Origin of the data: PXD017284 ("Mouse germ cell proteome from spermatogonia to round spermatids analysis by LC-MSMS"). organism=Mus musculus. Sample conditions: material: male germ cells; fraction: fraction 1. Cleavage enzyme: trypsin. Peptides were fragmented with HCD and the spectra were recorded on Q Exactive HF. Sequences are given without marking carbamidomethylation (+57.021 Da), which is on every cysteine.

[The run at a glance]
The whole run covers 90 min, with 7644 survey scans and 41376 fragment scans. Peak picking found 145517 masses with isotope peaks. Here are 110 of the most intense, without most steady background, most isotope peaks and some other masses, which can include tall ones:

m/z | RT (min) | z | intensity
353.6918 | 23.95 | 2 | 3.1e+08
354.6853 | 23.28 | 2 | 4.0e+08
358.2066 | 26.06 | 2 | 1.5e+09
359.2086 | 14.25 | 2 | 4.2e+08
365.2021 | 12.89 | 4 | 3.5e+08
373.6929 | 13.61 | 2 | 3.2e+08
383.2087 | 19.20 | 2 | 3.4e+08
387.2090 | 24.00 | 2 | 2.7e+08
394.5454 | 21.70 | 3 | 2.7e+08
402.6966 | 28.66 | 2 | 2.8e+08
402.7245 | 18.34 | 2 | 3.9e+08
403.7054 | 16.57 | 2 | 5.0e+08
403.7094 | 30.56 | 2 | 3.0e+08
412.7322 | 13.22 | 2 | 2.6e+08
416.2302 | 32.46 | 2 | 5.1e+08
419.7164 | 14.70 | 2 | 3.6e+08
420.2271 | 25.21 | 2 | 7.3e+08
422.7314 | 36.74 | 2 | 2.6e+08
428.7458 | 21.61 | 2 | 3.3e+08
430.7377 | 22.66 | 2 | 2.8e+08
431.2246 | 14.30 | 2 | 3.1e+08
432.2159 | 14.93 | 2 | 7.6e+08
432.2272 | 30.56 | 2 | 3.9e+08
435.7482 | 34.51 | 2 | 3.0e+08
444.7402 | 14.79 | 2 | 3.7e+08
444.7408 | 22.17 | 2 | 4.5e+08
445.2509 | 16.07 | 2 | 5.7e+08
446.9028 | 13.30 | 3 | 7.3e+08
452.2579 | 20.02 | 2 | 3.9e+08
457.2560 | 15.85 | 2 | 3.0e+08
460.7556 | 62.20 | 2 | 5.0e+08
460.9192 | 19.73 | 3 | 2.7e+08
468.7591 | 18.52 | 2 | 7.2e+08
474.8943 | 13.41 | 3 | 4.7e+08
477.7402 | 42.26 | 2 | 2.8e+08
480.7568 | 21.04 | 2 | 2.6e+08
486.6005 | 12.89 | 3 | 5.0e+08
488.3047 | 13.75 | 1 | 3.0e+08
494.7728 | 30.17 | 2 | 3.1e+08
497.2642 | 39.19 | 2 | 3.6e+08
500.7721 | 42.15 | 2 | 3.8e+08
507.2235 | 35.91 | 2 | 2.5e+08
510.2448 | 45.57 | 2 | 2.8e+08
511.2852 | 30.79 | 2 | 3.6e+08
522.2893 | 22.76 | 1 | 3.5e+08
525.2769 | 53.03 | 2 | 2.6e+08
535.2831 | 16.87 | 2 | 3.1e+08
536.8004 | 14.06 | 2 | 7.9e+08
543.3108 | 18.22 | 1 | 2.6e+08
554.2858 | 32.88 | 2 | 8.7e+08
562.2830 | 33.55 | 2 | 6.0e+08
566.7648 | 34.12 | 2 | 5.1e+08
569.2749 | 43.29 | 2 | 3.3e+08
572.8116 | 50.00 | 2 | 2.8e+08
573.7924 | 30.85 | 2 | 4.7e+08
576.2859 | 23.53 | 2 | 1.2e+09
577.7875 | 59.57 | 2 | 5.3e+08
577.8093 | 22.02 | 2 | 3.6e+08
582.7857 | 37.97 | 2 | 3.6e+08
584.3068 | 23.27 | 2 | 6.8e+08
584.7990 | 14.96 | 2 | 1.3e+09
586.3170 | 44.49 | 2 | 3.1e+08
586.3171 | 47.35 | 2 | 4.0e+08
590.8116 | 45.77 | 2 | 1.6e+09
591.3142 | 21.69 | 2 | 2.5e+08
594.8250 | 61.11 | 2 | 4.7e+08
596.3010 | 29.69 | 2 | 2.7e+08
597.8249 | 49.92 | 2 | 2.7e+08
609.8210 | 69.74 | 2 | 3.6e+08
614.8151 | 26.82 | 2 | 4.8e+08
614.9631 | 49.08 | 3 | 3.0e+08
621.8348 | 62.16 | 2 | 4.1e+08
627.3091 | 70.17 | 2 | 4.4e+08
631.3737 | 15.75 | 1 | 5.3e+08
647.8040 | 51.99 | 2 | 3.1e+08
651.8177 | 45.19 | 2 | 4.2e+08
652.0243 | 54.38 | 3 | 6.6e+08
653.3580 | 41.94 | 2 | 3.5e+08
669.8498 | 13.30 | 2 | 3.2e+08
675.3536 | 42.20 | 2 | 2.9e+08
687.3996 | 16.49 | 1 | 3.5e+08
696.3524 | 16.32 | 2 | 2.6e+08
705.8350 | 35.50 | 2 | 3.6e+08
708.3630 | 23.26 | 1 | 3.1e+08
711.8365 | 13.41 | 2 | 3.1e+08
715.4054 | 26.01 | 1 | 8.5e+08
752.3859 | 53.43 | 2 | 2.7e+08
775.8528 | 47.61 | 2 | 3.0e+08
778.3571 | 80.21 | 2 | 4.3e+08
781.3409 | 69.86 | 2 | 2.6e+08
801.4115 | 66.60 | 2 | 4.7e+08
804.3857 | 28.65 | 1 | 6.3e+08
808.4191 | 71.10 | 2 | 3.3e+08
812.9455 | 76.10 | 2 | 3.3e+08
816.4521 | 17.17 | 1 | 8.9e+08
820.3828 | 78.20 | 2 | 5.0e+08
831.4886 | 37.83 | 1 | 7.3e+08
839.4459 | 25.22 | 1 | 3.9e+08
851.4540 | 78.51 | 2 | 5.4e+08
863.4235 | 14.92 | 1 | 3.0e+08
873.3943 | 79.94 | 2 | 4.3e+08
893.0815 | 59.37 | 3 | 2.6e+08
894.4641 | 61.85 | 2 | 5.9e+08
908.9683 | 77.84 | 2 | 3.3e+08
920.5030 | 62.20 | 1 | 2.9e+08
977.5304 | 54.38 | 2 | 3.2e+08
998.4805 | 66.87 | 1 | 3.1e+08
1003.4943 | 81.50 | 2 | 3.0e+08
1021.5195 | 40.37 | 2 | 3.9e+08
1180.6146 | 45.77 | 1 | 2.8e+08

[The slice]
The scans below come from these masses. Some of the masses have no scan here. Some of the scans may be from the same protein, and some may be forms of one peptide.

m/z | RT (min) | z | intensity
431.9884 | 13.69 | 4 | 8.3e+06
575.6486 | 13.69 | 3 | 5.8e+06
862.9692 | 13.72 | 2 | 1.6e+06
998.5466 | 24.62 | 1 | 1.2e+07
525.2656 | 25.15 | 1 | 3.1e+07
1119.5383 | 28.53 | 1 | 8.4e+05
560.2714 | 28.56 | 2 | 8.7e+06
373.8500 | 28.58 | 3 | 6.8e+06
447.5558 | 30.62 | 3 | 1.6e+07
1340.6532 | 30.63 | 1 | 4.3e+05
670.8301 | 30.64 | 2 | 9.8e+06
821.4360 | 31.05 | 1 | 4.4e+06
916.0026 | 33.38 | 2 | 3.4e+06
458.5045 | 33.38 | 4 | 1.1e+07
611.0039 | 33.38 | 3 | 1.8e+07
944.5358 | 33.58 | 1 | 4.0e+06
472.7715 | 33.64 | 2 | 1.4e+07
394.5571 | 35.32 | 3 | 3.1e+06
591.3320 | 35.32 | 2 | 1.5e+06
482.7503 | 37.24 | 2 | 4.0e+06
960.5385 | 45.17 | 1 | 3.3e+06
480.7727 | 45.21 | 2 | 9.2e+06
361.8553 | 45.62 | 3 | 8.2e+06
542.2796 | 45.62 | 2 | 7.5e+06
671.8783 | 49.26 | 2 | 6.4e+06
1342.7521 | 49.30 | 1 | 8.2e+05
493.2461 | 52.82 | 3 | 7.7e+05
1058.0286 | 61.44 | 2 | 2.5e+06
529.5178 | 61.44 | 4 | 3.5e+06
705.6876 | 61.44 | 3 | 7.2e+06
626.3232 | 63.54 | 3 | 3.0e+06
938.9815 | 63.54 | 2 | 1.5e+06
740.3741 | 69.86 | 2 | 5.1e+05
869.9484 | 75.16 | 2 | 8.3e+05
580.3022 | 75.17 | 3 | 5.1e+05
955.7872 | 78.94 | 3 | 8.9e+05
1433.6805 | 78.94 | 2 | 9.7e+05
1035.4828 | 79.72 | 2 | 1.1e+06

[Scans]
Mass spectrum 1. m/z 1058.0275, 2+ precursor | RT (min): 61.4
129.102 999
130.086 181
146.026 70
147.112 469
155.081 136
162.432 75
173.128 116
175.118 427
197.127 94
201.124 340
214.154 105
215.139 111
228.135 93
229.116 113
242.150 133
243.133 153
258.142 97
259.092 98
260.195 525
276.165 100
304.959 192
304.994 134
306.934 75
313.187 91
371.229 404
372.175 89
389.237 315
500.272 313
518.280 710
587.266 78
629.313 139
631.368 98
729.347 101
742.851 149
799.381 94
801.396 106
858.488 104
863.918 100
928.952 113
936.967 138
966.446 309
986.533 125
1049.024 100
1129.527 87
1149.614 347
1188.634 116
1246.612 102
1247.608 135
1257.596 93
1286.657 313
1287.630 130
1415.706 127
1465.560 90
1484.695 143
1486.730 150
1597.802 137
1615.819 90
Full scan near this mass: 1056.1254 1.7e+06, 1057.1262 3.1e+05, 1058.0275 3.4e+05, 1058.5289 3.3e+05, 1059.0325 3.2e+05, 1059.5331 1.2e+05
Shortlist:
1) IEKEEAEHYQNLLEELK (confident, 99%)
From: Structural maintenance of chromosomes protein 1B (Smc1b, Q920F6)
Annotated peaks:
129.102  y1-H2O
130.086  y1-NH3
147.112  y1
215.139  a2
228.135  int. NL
243.133  b2
258.142  int. EK
259.092  int. EE
260.195  y2
371.229  b3
372.175  int. LEE
389.237  y3
500.272  b4
518.280  y4
629.313  b5
631.368  y5
742.851  b12++
799.381  b13++
858.488  y7
863.918  b14++
936.967  y15++
966.446  b8
986.533  y8
1049.024  p-H2O++
1129.527  b9
1149.614  y9
1257.596  b10
1286.657  y10
1415.706  y11
1484.695  b12
1486.730  y12
1597.802  b13
1615.819  y13

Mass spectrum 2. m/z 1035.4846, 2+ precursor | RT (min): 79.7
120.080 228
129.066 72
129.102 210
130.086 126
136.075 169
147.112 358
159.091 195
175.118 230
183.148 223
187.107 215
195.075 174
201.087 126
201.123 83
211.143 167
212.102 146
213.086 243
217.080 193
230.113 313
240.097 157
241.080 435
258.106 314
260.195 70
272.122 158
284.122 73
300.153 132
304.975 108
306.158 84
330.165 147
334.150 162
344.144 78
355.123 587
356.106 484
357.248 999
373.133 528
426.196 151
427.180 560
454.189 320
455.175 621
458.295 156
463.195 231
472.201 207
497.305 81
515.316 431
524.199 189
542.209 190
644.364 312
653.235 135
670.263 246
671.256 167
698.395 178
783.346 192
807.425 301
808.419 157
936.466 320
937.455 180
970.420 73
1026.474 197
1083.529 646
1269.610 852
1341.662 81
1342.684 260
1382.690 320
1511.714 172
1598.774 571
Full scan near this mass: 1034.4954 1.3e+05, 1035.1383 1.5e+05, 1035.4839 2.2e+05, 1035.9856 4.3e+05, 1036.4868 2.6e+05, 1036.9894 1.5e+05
Shortlist:
1) QEDVSEIWFEYEGTPLK (confident, 99%)
From: Autophagy protein 5 (Atg5, Q99J83)
Annotated peaks:
120.080  immonium F
129.102  y1-H2O
130.086  y1-NH3
136.075  immonium Y
147.112  y1
159.091  immonium W
183.148  int. PL-CO
187.107  int. VS
211.143  int. PL
217.080  int. SE
230.113  a2
240.097  b2-H2O
241.080  b2-NH3
258.106  b2
260.195  y2
306.158  int. WF-CO
330.165  int. SEI
334.150  int. WF
344.144  int. EDV
355.123  b3-H2O
356.106  b3-NH3
357.248  y3
373.133  b3
454.189  b4-H2O
455.175  b4-NH3
458.295  y4
463.195  int. WFE
472.201  b4
497.305  y5-H2O
515.316  y5
542.209  b5-NH3
644.364  y6
670.263  b6-H2O
671.256  b6-NH3
783.346  b7-H2O
807.425  y7
936.466  y8
970.420  b8-NH3
1026.474  p-H2O++
1083.529  y9
1269.610  y10
1382.690  y11
1598.774  y13

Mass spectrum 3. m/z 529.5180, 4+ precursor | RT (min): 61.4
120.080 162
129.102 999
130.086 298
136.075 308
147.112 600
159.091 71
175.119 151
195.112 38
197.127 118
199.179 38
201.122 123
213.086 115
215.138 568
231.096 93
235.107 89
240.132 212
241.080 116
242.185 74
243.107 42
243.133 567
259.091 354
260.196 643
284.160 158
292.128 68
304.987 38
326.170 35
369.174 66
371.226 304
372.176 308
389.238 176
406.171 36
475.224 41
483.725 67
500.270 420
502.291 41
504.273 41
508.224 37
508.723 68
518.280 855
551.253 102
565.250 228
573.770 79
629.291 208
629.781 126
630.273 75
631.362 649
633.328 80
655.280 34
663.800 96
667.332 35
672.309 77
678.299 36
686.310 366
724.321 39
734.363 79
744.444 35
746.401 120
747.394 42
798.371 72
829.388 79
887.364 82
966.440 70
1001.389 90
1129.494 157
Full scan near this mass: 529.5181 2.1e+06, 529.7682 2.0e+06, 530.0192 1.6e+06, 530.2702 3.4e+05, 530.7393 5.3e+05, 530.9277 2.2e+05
The same neutral mass as scan 1, at another charge and at about the same time. The peaks in common include that scan's b3, b4, b8, y1, y2, y3, y4 and y5.
Shortlist:
1) IEKEEAEHYQNLLEELK (confident, 99%)
From: Structural maintenance of chromosomes protein 1B (Smc1b, Q920F6)
Annotated peaks:
129.102  y1-H2O
130.086  y1-NH3
136.075  immonium Y
147.112  y1
215.138  a2
231.096  int. EE-CO
241.080  int. EE-H2O
242.185  y2-H2O
243.107  int. QN
243.133  b2
259.091  int. EE
260.196  y2
292.128  int. YQ
371.226  b3
372.176  int. LEE
389.238  y3
406.171  int. YQN
483.725  b8++
500.270  b4
518.280  y4
565.250  b9++
629.291  b10++
631.362  y5
686.310  b11++
744.444  y6
829.388  b7
966.440  b8
1129.494  b9

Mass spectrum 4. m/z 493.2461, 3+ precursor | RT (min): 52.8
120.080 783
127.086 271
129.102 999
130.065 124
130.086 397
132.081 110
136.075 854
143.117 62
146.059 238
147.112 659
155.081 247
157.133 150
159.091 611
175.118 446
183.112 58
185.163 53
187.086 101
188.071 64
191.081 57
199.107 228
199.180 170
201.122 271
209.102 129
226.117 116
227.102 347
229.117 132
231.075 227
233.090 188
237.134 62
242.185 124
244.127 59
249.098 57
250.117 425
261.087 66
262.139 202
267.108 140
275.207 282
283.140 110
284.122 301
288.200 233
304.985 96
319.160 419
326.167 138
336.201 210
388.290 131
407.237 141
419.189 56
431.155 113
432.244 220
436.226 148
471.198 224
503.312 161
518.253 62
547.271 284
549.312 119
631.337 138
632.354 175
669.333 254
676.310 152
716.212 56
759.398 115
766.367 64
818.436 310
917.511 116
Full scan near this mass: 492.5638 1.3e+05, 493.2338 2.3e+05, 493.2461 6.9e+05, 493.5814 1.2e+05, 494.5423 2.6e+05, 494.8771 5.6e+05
Shortlist:
1) NYGPEVWEDIKK (confident, 99%)
From: Guanylate cyclase soluble subunit beta-1 (Gucy1b1, O54865)
Annotated peaks:
129.102  y1-H2O
130.086  y1-NH3
136.075  immonium Y
147.112  y1
159.091  immonium W
250.117  a2
261.087  b2-NH3
275.207  y2
284.122  int. GPE
326.167  int. PEV
388.290  y3
431.155  int. WED
503.312  y4
632.354  y5
818.436  y6
917.511  y7

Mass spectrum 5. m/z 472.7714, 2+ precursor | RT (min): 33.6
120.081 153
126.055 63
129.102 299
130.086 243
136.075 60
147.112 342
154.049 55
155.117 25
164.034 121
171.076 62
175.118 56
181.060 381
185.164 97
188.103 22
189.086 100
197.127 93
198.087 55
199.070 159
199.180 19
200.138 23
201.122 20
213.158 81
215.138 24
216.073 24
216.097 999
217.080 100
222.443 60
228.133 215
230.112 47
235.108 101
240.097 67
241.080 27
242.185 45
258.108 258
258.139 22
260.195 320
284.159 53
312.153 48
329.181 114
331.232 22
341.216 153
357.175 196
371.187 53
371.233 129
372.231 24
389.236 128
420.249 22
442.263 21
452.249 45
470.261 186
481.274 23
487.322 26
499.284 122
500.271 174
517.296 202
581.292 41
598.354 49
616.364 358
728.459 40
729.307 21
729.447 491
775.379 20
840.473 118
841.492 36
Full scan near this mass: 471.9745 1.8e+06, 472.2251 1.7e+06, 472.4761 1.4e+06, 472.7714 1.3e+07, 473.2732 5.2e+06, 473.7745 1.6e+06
Shortlist:
1) SQLVQELK (confident, 99%)
From: Structural maintenance of chromosomes protein 1B (Smc1b, Q920F6)
Annotated peaks:
129.102  y1-H2O
130.086  y1-NH3
147.112  y1
185.164  int. LV-CO
188.103  a2
198.087  b2-H2O
199.070  b2-NH3
200.138  int. VQ-CO
213.158  int. LV
216.097  b2
228.133  int. VQ
230.112  int. QE-CO
240.097  int. QE-H2O
242.185  y2-H2O
258.108  int. QE
260.195  y2
312.153  b3-NH3
329.181  b3
341.216  int. QLV
357.175  int. VQE
389.236  y3
420.249  y7-H2O++
470.261  int. LVQE
499.284  y4-H2O
500.271  y4-NH3
517.296  y4
598.354  y5-H2O
616.364  y5
729.447  y6
840.473  y7-NH3

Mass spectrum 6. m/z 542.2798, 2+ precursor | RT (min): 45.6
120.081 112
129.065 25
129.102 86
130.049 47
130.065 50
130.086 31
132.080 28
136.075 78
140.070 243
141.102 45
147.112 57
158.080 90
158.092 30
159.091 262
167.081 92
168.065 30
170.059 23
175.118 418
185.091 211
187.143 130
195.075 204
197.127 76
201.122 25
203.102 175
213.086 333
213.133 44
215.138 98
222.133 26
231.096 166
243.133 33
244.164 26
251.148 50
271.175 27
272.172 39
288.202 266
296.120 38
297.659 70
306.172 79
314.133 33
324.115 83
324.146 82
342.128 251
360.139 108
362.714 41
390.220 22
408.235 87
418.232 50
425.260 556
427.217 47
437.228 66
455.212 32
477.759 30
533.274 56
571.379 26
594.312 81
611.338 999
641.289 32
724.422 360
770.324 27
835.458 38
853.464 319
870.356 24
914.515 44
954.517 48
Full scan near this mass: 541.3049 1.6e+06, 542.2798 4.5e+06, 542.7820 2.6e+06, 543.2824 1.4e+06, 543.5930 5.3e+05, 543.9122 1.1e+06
Shortlist:
1) ETEIWHLR (confident, 99%)
From: Centrosomal protein CCDC61 (Ccdc61, Q3UJV1)
Annotated peaks:
158.092  y1-NH3
159.091  immonium W
175.118  y1
203.102  a2
213.086  b2-H2O
215.138  int. EI-CO
231.096  b2
243.133  int. EI
251.148  int. HL
271.175  y2-NH3
288.202  y2
297.659  y4-NH3++
306.172  y4++
324.146  int. WH
342.128  b3-H2O
360.139  b3
362.714  y5++
408.235  y3-NH3
418.232  y6-H2O++
425.260  y3
437.228  int. IWH
455.212  b4-H2O
477.759  y7++
533.274  p-H2O++
594.312  y4-NH3
611.338  y4
641.289  b5-H2O
724.422  y5
835.458  y6-H2O
853.464  y6
954.517  y7

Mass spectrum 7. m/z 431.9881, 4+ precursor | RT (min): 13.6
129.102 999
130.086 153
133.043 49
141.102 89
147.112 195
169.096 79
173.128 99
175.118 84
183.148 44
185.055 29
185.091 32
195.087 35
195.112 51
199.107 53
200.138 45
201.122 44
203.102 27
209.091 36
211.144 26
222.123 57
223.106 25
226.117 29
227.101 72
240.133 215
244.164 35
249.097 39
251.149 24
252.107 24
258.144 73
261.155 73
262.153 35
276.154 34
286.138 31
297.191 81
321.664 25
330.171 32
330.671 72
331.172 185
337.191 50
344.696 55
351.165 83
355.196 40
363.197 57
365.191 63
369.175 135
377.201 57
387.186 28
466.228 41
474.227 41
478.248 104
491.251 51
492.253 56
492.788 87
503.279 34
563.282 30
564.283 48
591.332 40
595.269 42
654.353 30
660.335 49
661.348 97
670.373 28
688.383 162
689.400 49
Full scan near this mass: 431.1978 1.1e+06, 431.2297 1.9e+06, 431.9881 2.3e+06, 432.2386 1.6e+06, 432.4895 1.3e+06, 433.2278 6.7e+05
Shortlist:
1) EKEPEKPAKPLTTEK (confident, 99%)
From: Stromal membrane-associated protein 1 (Smap1, Q91VZ6)
Annotated peaks:
129.102  y1-H2O
130.086  y1-NH3
147.112  y1
185.091  b3-H2O++
240.133  b2-H2O
258.144  b2
276.154  y2
297.191  int. KPA
344.696  y6++
355.196  int. KEP
369.175  b3-H2O
377.201  y3
387.186  b3
466.228  b4-H2O
478.248  y4
492.788  y9++
591.332  y5
595.269  b5-H2O
670.373  y6-H2O
688.383  y6

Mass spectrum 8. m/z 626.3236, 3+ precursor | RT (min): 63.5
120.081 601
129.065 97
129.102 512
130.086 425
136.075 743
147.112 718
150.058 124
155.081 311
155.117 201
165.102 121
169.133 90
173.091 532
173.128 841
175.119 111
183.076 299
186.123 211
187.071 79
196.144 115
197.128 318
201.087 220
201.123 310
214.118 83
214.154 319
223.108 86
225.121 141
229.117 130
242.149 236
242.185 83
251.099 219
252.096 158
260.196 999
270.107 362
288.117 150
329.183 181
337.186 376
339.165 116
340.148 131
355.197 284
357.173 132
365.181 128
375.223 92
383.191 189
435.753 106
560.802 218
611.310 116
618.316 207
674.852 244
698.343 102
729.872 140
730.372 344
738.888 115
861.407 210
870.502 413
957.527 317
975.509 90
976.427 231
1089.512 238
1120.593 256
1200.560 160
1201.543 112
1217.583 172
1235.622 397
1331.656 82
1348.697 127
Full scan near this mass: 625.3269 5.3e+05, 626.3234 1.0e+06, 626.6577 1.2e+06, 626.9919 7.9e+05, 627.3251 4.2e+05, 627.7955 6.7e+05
Shortlist:
1) EASIQIDYSPLREDLK (confident, 99%)
From: Structural maintenance of chromosomes protein 1B (Smc1b, Q920F6)
Annotated peaks:
129.102  y1-H2O
130.086  y1-NH3
136.075  immonium Y
147.112  y1
173.091  a2
173.128  int. SI-CO
183.076  b2-H2O
201.087  b2
201.123  int. SI
214.154  int. IQ-CO
223.108  int. YS-CO
229.117  int. ID
242.149  int. IQ
242.185  y2-H2O
251.099  int. YS
260.196  y2
270.107  b3-H2O
288.117  b3
329.183  int. SIQ
357.173  int. QID
375.223  y3
383.191  b4-H2O
435.753  y7++
560.802  y9++
611.310  int. PLRED
618.316  y10++
674.852  y11++
729.872  y12-H2O++
730.372  y12-NH3++
738.888  y12++
870.502  y7
957.527  y8
1120.593  y9
1200.560  b11-NH3
1217.583  b11
1235.622  y10
1348.697  y11

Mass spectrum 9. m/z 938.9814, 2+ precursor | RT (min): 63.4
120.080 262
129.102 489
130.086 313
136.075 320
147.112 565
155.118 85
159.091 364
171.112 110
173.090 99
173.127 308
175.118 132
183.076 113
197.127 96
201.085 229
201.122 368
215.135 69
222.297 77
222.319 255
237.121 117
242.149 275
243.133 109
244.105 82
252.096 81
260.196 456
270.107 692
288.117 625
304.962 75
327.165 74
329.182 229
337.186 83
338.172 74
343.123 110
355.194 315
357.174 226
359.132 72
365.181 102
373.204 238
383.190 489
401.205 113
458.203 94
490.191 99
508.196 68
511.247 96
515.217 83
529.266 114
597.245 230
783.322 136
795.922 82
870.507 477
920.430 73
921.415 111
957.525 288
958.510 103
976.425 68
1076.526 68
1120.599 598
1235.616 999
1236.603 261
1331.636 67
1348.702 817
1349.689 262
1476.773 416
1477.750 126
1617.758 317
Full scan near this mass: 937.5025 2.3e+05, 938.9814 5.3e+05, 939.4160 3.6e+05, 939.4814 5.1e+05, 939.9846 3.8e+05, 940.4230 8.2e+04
Same neutral mass as scan 8, in a different charge state and at about the same time. Shared peaks include scan 8's b3, y1, y2, y7, y8, y9, y10 and y11.
Shortlist:
1) EASIQIDYSPLREDLK (confident, 99%)
From: Structural maintenance of chromosomes protein 1B (Smc1b, Q920F6)
Annotated peaks:
129.102  y1-H2O
130.086  y1-NH3
136.075  immonium Y
147.112  y1
173.090  a2
173.127  int. SI-CO
183.076  b2-H2O
201.085  b2
201.122  int. SI
242.149  int. IQ
260.196  y2
270.107  b3-H2O
288.117  b3
329.182  int. SIQ
357.174  int. QID
373.204  a4
383.190  b4-H2O
401.205  b4
511.247  b5-H2O
529.266  b5
870.507  y7
920.430  b8
957.525  y8
1120.599  y9
1235.616  y10
1348.702  y11
1476.773  y12
1617.758  b14

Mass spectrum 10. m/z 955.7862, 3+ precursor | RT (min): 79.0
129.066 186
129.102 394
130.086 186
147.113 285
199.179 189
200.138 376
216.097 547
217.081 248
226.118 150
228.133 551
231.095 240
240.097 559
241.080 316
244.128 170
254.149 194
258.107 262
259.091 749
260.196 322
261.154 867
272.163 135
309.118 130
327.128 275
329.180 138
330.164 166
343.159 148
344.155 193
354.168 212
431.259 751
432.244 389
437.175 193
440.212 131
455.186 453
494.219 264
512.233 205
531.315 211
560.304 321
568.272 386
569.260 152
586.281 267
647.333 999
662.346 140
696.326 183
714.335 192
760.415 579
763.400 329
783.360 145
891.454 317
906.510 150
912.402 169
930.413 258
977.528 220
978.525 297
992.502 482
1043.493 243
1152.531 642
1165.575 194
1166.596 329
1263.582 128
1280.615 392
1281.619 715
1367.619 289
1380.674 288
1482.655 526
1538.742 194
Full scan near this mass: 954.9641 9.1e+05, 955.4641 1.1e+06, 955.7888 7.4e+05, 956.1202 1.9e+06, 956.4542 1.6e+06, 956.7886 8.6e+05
Shortlist:
1) EQSQLQSELLNIDSQCTMLSEGINK (confident, 99%)
From: Structural maintenance of chromosomes protein 1B (Smc1b, Q920F6)
Annotated peaks:
129.102  y1-H2O
130.086  y1-NH3
147.113  y1
200.138  int. LN-CO
216.097  int. QS
217.081  int. SE
228.133  int. LN
240.097  b2-H2O
241.080  b2-NH3
244.128  y2-NH3
258.107  b2
261.154  y2
327.128  b3-H2O
329.180  int. SQL
330.164  int. SEL
343.159  int. NID
344.155  int. QSQ
431.259  y4
455.186  b4-H2O
560.304  y5
568.272  b5-H2O
569.260  b5-NH3
586.281  b5
647.333  y6
696.326  b6-H2O
714.335  b6
760.415  y7
783.360  b7-H2O
891.454  y8
912.402  b8-H2O
930.413  b8
992.502  y9
1043.493  b9
1152.531  y10
1367.619  y12
1482.655  y13

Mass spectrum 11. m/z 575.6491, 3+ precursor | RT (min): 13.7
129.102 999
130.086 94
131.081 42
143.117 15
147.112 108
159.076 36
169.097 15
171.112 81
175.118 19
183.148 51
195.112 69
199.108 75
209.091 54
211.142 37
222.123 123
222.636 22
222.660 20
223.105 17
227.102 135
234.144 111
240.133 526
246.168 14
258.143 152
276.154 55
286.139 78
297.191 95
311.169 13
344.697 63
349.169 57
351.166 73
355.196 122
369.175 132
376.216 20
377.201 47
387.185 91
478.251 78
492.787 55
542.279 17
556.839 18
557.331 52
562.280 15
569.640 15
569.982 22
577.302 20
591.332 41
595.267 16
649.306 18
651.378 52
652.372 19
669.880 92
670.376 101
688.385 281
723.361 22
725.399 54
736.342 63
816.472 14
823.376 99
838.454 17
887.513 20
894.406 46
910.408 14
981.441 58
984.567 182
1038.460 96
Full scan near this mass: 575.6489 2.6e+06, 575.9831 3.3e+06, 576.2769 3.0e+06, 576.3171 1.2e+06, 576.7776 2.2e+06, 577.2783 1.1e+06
The same neutral mass as scan 7, in a different charge state and at about the same time. Recurring here: that scan's y1, y2, y3, y4, y5, y6, y6++ and y9++.
Shortlist:
1) EKEPEKPAKPLTTEK (confident, 99%)
From: Stromal membrane-associated protein 1 (Smap1, Q91VZ6)
Annotated peaks:
129.102  y1-H2O
130.086  y1-NH3
147.112  y1
169.097  int. PA
183.148  int. PL-CO
199.108  int. EP-CO
209.091  int. EP-H2O
211.142  int. PL
227.102  int. EP
240.133  b2-H2O
258.143  b2
276.154  y2
297.191  int. KPA
344.697  y6++
355.196  int. KEP
369.175  b3-H2O
377.201  y3
387.185  b3
478.251  y4
492.787  y9++
542.279  int. PLTTE
556.839  y10++
569.640  p-H2O+++
591.332  y5
595.267  b5-H2O
651.378  int. PEKPAK
669.880  y12++
670.376  y6-H2O
688.385  y6
723.361  b6-H2O
725.399  b13++
816.472  y7
887.513  y8
984.567  y9

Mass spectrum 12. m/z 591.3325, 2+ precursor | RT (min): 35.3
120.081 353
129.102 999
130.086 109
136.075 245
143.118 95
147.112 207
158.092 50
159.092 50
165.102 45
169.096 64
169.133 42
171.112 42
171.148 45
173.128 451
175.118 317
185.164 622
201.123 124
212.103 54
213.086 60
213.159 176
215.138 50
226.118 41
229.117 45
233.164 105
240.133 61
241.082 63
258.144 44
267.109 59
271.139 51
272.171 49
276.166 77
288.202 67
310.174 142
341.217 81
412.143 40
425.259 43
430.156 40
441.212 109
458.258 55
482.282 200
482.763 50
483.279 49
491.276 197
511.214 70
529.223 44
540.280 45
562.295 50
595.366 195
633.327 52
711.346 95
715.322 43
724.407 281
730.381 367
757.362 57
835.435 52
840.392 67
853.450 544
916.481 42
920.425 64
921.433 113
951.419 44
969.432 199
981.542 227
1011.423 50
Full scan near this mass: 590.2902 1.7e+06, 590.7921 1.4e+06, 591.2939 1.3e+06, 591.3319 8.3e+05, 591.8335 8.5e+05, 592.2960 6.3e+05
Shortlist:
1) SLKEELGHLR (confident, 99%)
From: Centrosomal protein CCDC61 (Ccdc61, Q3UJV1)
Annotated peaks:
158.092  y1-NH3
173.128  a2
175.118  y1
201.123  b2
288.202  y2
425.259  y3
458.258  b4
482.282  y4
482.763  y8-NH3++
491.276  y8++
595.366  y5
724.407  y6
835.435  y7-H2O
853.450  y7
981.542  y8
Likely also present: EESGAVAAAASVPAQSTAR (3+, m/z 591.63): y5 562.295, y6 633.327, b8 715.322, y7 730.381, y9 916.481

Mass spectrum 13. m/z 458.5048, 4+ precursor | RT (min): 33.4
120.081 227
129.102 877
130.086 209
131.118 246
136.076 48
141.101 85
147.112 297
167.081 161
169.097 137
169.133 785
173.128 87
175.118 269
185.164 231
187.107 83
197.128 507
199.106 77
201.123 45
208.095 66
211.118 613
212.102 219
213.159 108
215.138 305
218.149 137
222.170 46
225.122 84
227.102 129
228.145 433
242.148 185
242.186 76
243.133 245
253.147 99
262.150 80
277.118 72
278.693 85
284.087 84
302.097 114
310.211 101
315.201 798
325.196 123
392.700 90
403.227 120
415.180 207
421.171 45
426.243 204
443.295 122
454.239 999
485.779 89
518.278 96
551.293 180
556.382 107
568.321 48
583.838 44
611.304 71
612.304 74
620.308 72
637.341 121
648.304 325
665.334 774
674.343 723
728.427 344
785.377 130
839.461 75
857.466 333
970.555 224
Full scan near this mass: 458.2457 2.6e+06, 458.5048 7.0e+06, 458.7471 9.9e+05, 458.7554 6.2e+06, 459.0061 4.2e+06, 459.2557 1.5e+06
Shortlist:
1) ARPEPNPVIEGDLKPAK (confident, 99%)
From: NADH dehydrogenase [ubiquinone] 1 alpha subcomplex subunit 8 (Ndufa8, Q9DCJ5)
Annotated peaks:
129.102  y1-H2O
130.086  y1-NH3
141.101  int. PA-CO
147.112  y1
169.097  int. PA
169.133  int. PV-CO
185.164  int. VI-CO
197.128  int. PV
199.106  int. PE-CO
201.123  y2-NH3
211.118  b2-NH3
212.102  int. PN
213.159  int. VI
215.138  int. IE-CO
218.149  y2
225.122  int. IE-H2O
227.102  int. PE
228.145  b2
242.186  int. LK
243.133  int. IE
278.693  y5++
284.087  int. EGD-H2O
302.097  int. EGD
310.211  int. PVI
315.201  y3
325.196  b3
415.180  int. IEGD
426.243  a4
443.295  y4
454.239  b4
485.779  y9++
551.293  b5
556.382  y5
583.838  y11++
611.304  int. PVIEGD
637.341  a6
648.304  b6-NH3
665.334  b6
728.427  y7
839.461  y8-H2O
857.466  y8
970.555  y9

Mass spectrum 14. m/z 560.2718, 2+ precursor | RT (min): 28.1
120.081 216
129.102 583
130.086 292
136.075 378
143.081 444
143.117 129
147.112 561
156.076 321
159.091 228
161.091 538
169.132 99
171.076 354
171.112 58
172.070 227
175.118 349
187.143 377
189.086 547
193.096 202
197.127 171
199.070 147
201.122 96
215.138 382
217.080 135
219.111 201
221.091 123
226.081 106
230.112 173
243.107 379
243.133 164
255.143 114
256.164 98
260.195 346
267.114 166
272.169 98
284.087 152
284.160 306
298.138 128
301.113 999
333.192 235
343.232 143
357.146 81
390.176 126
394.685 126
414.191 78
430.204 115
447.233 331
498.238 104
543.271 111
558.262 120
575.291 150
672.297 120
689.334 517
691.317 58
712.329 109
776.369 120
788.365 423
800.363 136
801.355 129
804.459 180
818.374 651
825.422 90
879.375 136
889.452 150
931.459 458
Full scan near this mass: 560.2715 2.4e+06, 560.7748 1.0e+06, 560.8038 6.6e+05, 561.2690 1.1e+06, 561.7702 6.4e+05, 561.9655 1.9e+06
Shortlist:
1) STLENQNWK (confident, 99%)
From: Condensin complex subunit 2 (Ncaph, Q8C156)
Annotated peaks:
129.102  y1-H2O
130.086  y1-NH3
147.112  y1
159.091  immonium W
161.091  a2
171.076  b2-H2O
189.086  b2
284.160  b3-H2O
333.192  y2
430.204  y3-NH3
447.233  y3
558.262  y4-NH3
575.291  y4
689.334  y5
800.363  y6-H2O
801.355  y6-NH3
818.374  y6
931.459  y7

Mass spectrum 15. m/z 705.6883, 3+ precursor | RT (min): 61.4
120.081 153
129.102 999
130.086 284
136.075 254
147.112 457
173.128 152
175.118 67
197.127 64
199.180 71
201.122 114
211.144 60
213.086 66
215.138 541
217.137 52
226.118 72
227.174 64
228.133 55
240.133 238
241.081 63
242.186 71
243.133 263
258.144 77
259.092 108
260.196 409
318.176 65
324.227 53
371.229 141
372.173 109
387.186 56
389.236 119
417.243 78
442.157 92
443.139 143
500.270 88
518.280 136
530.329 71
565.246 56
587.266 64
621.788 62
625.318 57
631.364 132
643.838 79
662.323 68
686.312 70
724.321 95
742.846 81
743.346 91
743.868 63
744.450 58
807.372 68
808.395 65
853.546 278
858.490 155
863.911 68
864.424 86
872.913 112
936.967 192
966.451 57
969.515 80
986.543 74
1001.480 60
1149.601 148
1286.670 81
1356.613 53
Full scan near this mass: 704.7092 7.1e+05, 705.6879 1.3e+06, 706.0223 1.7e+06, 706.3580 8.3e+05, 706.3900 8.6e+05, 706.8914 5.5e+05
Same neutral mass as scan 3, in a different charge state and at about the same time. The peaks in common include that scan's b8, b11++, y1, y2, y3, y4, y5 and y6.
Shortlist:
1) IEKEEAEHYQNLLEELK (confident, 99%)
From: Structural maintenance of chromosomes protein 1B (Smc1b, Q920F6)
Annotated peaks:
129.102  y1-H2O
130.086  y1-NH3
136.075  immonium Y
147.112  y1
199.180  int. LL-CO
215.138  a2
227.174  int. LL
228.133  int. NL
240.133  int. EK-H2O
241.081  int. EE-H2O
242.186  y2-H2O
243.133  b2
258.144  int. EK
259.092  int. EE
260.196  y2
371.229  b3
372.173  int. LEE
387.186  int. EKE
389.236  y3
500.270  b4
518.280  y4
631.364  y5
643.838  y10++
686.312  b11++
742.846  b12++
743.346  b12++ iso1
743.868  y12++
744.450  y6
808.395  y13++
858.490  y7
863.911  b14++
872.913  y14++
936.967  y15++
966.451  b8
969.515  y8-NH3
986.543  y8
1001.480  y16++
1149.601  y9
1286.670  y10

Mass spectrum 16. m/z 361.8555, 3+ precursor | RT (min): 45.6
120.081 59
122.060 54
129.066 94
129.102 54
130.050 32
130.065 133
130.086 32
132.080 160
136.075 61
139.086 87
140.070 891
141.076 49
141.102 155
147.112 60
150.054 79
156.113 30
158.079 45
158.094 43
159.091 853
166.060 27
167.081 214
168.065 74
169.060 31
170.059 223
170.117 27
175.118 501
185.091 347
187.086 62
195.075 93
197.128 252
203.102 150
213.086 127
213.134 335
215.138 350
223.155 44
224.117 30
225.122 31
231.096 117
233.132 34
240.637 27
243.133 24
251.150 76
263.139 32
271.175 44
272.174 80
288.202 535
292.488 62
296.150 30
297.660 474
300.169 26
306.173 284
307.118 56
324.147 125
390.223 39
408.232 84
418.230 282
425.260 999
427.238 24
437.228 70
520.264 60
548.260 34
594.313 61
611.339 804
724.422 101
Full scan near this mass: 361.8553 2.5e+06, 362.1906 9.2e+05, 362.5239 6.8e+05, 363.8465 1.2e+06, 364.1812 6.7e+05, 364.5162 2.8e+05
The same neutral mass as scan 6, in a different charge state and at about the same time. Recurring here: scan 6's b2, y1, y2, y3, y4, y4++ and y5.
Shortlist:
1) ETEIWHLR (confident, 99%)
From: Centrosomal protein CCDC61 (Ccdc61, Q3UJV1)
Annotated peaks:
158.094  y1-NH3
159.091  immonium W
175.118  y1
203.102  a2
213.086  b2-H2O
213.134  y3++
215.138  int. EI-CO
223.155  int. HL-CO
225.122  int. EI-H2O
231.096  b2
243.133  int. EI
251.150  int. HL
271.175  y2-NH3
272.174  int. IW-CO
288.202  y2
297.660  y4-NH3++
300.169  int. IW
306.173  y4++
408.232  y3-NH3
418.230  y6-H2O++
425.260  y3
427.238  y6++
437.228  int. IWH
594.313  y4-NH3
611.339  y4
724.422  y5

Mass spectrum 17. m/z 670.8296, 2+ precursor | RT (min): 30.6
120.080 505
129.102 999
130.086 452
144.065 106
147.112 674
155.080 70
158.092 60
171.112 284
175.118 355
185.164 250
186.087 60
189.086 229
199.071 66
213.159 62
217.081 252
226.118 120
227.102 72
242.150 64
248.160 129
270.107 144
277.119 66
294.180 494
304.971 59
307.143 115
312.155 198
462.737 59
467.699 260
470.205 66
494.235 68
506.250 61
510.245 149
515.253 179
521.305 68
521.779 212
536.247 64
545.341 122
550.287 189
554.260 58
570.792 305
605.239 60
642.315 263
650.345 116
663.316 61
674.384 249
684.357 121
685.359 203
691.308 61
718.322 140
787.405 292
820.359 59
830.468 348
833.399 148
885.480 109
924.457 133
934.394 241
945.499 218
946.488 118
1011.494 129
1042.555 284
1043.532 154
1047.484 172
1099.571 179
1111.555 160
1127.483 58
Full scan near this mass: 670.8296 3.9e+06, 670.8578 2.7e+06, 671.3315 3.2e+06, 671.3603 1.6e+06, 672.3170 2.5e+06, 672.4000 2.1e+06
Shortlist:
1) DTLSHHENIFK (confident, 99%)
From: Structural maintenance of chromosomes protein 1B (Smc1b, Q920F6)
Annotated peaks:
120.080  immonium F
129.102  y1-H2O
130.086  y1-NH3
147.112  y1
189.086  a2
199.071  b2-H2O
217.081  b2
294.180  y2
312.155  b3-H2O
462.737  y7++
467.699  b8++
494.235  int. HENI
506.250  y8++
521.305  y4
536.247  b5-H2O
554.260  b5
650.345  y5
663.316  a6
691.308  b6
787.405  y6
820.359  b7
924.457  y7
934.394  b8
1011.494  y8
1047.484  b9

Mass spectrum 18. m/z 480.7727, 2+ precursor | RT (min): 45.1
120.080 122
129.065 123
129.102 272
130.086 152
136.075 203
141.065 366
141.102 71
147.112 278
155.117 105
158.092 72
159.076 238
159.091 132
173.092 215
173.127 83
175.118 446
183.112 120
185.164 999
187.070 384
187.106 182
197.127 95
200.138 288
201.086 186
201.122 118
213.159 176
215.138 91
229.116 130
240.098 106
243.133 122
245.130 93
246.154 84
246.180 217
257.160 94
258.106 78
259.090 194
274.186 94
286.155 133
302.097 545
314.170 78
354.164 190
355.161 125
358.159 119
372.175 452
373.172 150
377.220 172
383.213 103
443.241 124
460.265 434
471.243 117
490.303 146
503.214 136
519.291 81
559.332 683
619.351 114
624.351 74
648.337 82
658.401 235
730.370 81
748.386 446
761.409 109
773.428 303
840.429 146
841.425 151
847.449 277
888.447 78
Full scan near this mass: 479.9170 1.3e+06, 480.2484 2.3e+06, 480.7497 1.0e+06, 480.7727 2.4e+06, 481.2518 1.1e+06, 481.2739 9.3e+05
Shortlist:
1) IVEELMVK (confident, 99%)
From: Structural maintenance of chromosomes protein 1B (Smc1b, Q920F6)
Annotated peaks:
129.102  y1-H2O
130.086  y1-NH3
147.112  y1
185.164  a2
213.159  b2
246.180  y2
354.164  int. EEL-H2O
358.159  int. VEE
372.175  int. EEL
377.220  y3
471.243  b4
490.303  y4
503.214  int. EELM
619.351  y5
730.370  y6-H2O
748.386  y6
847.449  y7

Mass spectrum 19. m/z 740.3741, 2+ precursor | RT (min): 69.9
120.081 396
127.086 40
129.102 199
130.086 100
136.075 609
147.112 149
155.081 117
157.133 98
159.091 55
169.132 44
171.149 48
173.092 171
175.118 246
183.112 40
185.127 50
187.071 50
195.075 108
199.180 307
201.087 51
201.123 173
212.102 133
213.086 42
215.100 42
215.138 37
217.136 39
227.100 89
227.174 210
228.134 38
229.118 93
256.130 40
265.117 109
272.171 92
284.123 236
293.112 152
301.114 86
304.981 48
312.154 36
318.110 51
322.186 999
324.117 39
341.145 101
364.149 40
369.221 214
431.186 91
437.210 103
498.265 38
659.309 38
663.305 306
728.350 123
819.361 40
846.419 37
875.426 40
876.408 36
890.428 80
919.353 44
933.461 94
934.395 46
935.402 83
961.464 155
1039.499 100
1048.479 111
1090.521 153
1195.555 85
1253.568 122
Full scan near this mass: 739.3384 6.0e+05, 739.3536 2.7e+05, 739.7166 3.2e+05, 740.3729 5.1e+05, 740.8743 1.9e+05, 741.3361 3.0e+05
Shortlist:
1) LLYEANLPEN(deam)FR (confident, 99%)
From: Stromal membrane-associated protein 1 (Smap1, Q91VZ6)
Annotated peaks:
120.081  immonium F
136.075  immonium Y
173.092  int. EA-CO
175.118  y1
199.180  a2
201.087  int. EA
227.100  int. PE
227.174  b2
228.134  int. NL
265.117  int. YE-CO
293.112  int. YE
322.186  y2
364.149  int. YEA
437.210  y3
663.305  y5
890.428  y7
961.464  y8
1090.521  y9
1253.568  y10

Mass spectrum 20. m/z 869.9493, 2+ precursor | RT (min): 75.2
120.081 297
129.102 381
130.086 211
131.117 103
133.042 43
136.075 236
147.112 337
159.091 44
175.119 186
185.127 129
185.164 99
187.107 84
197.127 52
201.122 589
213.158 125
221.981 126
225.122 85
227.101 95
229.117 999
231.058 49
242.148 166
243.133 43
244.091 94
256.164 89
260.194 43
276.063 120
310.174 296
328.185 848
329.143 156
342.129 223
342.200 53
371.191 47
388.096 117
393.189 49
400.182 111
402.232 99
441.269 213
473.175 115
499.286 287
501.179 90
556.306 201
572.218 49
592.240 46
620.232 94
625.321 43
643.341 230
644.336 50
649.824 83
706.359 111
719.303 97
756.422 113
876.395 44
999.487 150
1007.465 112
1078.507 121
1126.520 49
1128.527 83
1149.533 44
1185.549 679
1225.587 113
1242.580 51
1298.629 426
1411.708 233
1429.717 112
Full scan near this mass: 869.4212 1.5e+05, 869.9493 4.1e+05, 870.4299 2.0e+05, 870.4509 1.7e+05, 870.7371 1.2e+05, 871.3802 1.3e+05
Shortlist:
1) DLVLLGEQFREEYK (confident, 99%)
From: Guanylate cyclase soluble subunit beta-1 (Gucy1b1, O54865)
Annotated peaks:
120.081  immonium F
129.102  y1-H2O
130.086  y1-NH3
136.075  immonium Y
147.112  y1
185.164  int. LV-CO
201.122  a2
213.158  int. LV
229.117  b2
310.174  y2
328.185  b3
441.269  b4
649.824  y10++
706.359  y11++
999.487  y7
1128.527  y8
1185.549  y9
1298.629  y10
1411.708  y11
1429.717  b12

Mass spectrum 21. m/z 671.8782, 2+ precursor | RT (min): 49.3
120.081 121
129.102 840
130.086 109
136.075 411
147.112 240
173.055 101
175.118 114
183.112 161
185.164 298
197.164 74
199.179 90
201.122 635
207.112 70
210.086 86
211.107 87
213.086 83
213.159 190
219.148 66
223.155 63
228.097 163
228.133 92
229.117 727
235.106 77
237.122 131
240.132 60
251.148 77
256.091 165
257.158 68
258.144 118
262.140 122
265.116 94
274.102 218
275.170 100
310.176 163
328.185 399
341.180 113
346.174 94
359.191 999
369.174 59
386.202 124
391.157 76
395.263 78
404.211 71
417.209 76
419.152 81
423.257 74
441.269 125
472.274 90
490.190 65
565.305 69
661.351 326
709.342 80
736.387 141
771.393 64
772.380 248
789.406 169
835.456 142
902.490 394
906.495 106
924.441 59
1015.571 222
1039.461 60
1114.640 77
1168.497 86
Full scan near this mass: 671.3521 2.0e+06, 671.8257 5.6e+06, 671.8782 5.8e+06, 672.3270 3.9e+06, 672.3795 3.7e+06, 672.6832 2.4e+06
Shortlist:
1) EVVIIQGSLEQK (confident, 99%)
From: Structural maintenance of chromosomes protein 1B (Smc1b, Q920F6)
Annotated peaks:
129.102  y1-H2O
130.086  y1-NH3
147.112  y1
185.164  int. VI-CO
201.122  a2
211.107  b2-H2O
213.159  int. VI
229.117  b2
257.158  y2-H2O
258.144  y2-NH3
275.170  y2
310.176  b3-H2O
328.185  b3
386.202  y3-H2O
404.211  y3
423.257  b4-H2O
441.269  b4
661.351  y6
771.393  y7-H2O
772.380  y7-NH3
789.406  y7
902.490  y8
1015.571  y9
1114.640  y10

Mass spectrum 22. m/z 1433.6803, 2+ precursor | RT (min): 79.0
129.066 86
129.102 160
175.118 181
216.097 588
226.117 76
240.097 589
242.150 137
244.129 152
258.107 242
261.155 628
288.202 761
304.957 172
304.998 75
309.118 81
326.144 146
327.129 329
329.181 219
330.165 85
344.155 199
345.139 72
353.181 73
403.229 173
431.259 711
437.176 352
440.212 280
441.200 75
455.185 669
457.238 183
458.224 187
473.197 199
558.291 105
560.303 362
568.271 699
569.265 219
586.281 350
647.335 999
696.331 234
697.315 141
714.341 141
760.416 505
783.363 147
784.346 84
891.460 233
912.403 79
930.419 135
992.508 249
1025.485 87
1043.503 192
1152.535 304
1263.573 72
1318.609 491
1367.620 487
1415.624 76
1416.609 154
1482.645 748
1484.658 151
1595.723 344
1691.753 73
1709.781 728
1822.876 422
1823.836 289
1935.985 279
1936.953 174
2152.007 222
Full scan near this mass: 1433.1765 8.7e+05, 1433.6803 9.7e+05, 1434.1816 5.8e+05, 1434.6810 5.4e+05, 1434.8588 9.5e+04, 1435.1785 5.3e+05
Shortlist:
1) EQSQLQSELLNIDSQCTMLSEGINK at M+1 (confident, 99%)
From: Structural maintenance of chromosomes protein 1B (Smc1b, Q920F6)
Annotated peaks:
129.102  y1-H2O
216.097  int. QS
240.097  b2-H2O
242.150  int. QL
244.129  y2-NH3
258.107  b2
261.155  y2
326.144  int. QSQ-H2O
327.129  b3-H2O
329.181  int. SQL
330.165  int. SEL
344.155  int. QSQ
345.139  b3
431.259  y4
455.185  b4-H2O
457.238  int. QSQL
458.224  int. LQSE
473.197  b4
560.303  y5
568.271  b5-H2O
586.281  b5
647.335  y6
696.331  b6-H2O
697.315  b6-NH3
714.341  b6
760.416  y7
783.363  b7-H2O
784.346  b7-NH3
891.460  y8
912.403  b8-H2O
930.419  b8
992.508  y9
1025.485  b9-H2O
1043.503  b9
1152.535  y10
1263.573  y11-NH3
1367.620  y12
1482.645  y13
1595.723  y14
1691.753  y15-H2O
1709.781  y15
1822.876  y16
2152.007  y19

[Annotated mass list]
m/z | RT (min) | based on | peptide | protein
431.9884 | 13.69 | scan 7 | EKEPEKPAKPLTTEK | Smap1
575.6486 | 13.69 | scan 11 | EKEPEKPAKPLTTEK | Smap1
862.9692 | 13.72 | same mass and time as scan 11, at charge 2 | EKEPEKPAKPLTTEK | Smap1
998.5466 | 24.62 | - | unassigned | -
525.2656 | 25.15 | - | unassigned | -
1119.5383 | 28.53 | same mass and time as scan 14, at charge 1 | STLENQNWK | Ncaph
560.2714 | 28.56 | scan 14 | STLENQNWK | Ncaph
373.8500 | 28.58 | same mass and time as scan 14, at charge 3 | STLENQNWK | Ncaph
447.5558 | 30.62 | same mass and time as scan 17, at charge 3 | DTLSHHENIFK | Smc1b
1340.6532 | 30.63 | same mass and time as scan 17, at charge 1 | DTLSHHENIFK | Smc1b
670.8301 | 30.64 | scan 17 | DTLSHHENIFK | Smc1b
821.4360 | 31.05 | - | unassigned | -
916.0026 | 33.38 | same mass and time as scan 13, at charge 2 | ARPEPNPVIEGDLKPAK | Ndufa8
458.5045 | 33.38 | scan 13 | ARPEPNPVIEGDLKPAK | Ndufa8
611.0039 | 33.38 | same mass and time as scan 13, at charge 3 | ARPEPNPVIEGDLKPAK | Ndufa8
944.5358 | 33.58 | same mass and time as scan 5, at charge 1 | SQLVQELK | Smc1b
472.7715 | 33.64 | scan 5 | SQLVQELK | Smc1b
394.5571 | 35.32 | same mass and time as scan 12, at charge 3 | SLKEELGHLR | Ccdc61
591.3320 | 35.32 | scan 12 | SLKEELGHLR | Ccdc61
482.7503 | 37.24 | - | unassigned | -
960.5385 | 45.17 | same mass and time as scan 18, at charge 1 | IVEELMVK | Smc1b
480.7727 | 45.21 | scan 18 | IVEELMVK | Smc1b
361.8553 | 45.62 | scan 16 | ETEIWHLR | Ccdc61
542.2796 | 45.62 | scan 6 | ETEIWHLR | Ccdc61
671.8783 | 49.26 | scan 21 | EVVIIQGSLEQK | Smc1b
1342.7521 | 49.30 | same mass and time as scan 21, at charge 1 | EVVIIQGSLEQK | Smc1b
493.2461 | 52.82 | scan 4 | NYGPEVWEDIKK | Gucy1b1
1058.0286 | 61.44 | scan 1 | IEKEEAEHYQNLLEELK | Smc1b
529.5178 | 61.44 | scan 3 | IEKEEAEHYQNLLEELK | Smc1b
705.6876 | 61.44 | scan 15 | IEKEEAEHYQNLLEELK | Smc1b
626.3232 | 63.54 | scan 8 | EASIQIDYSPLREDLK | Smc1b
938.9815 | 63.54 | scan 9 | EASIQIDYSPLREDLK | Smc1b
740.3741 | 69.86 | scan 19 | LLYEANLPEN(deam)FR | Smap1
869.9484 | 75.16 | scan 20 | DLVLLGEQFREEYK | Gucy1b1
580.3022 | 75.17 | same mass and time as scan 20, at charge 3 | DLVLLGEQFREEYK | Gucy1b1
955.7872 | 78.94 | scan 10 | EQSQLQSELLNIDSQCTMLSEGINK | Smc1b
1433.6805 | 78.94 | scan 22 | EQSQLQSELLNIDSQCTMLSEGINK at M+1 | Smc1b
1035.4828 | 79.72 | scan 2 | QEDVSEIWFEYEGTPLK | Atg5

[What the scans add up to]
- Scans 1, 3, 5, 8, 9, 10, 15, 17, 18, 21 and 22: 7 peptides of Structural maintenance of chromosomes protein 1B (Smc1b, Q920F6). These scans cover residues 201-217, 254-264, 679-686, 733-757, 862-869, 911-922 and 971-986 of its 1248 residues.
- Scans 4 and 20: 2 peptides of Guanylate cyclase soluble subunit beta-1 (Gucy1b1, O54865). These scans cover residues 16-27 and 351-364 of its 620 residues.
- Scans 6, 12 and 16: 2 peptides of Centrosomal protein CCDC61 (Ccdc61, Q3UJV1). These scans cover residues 154-163 and 173-180 of its 511 residues.
- Scans 7, 11 and 19: 2 peptides of Stromal membrane-associated protein 1 (Smap1, Q91VZ6). These scans cover residues 96-107 and 151-165 of its 440 residues.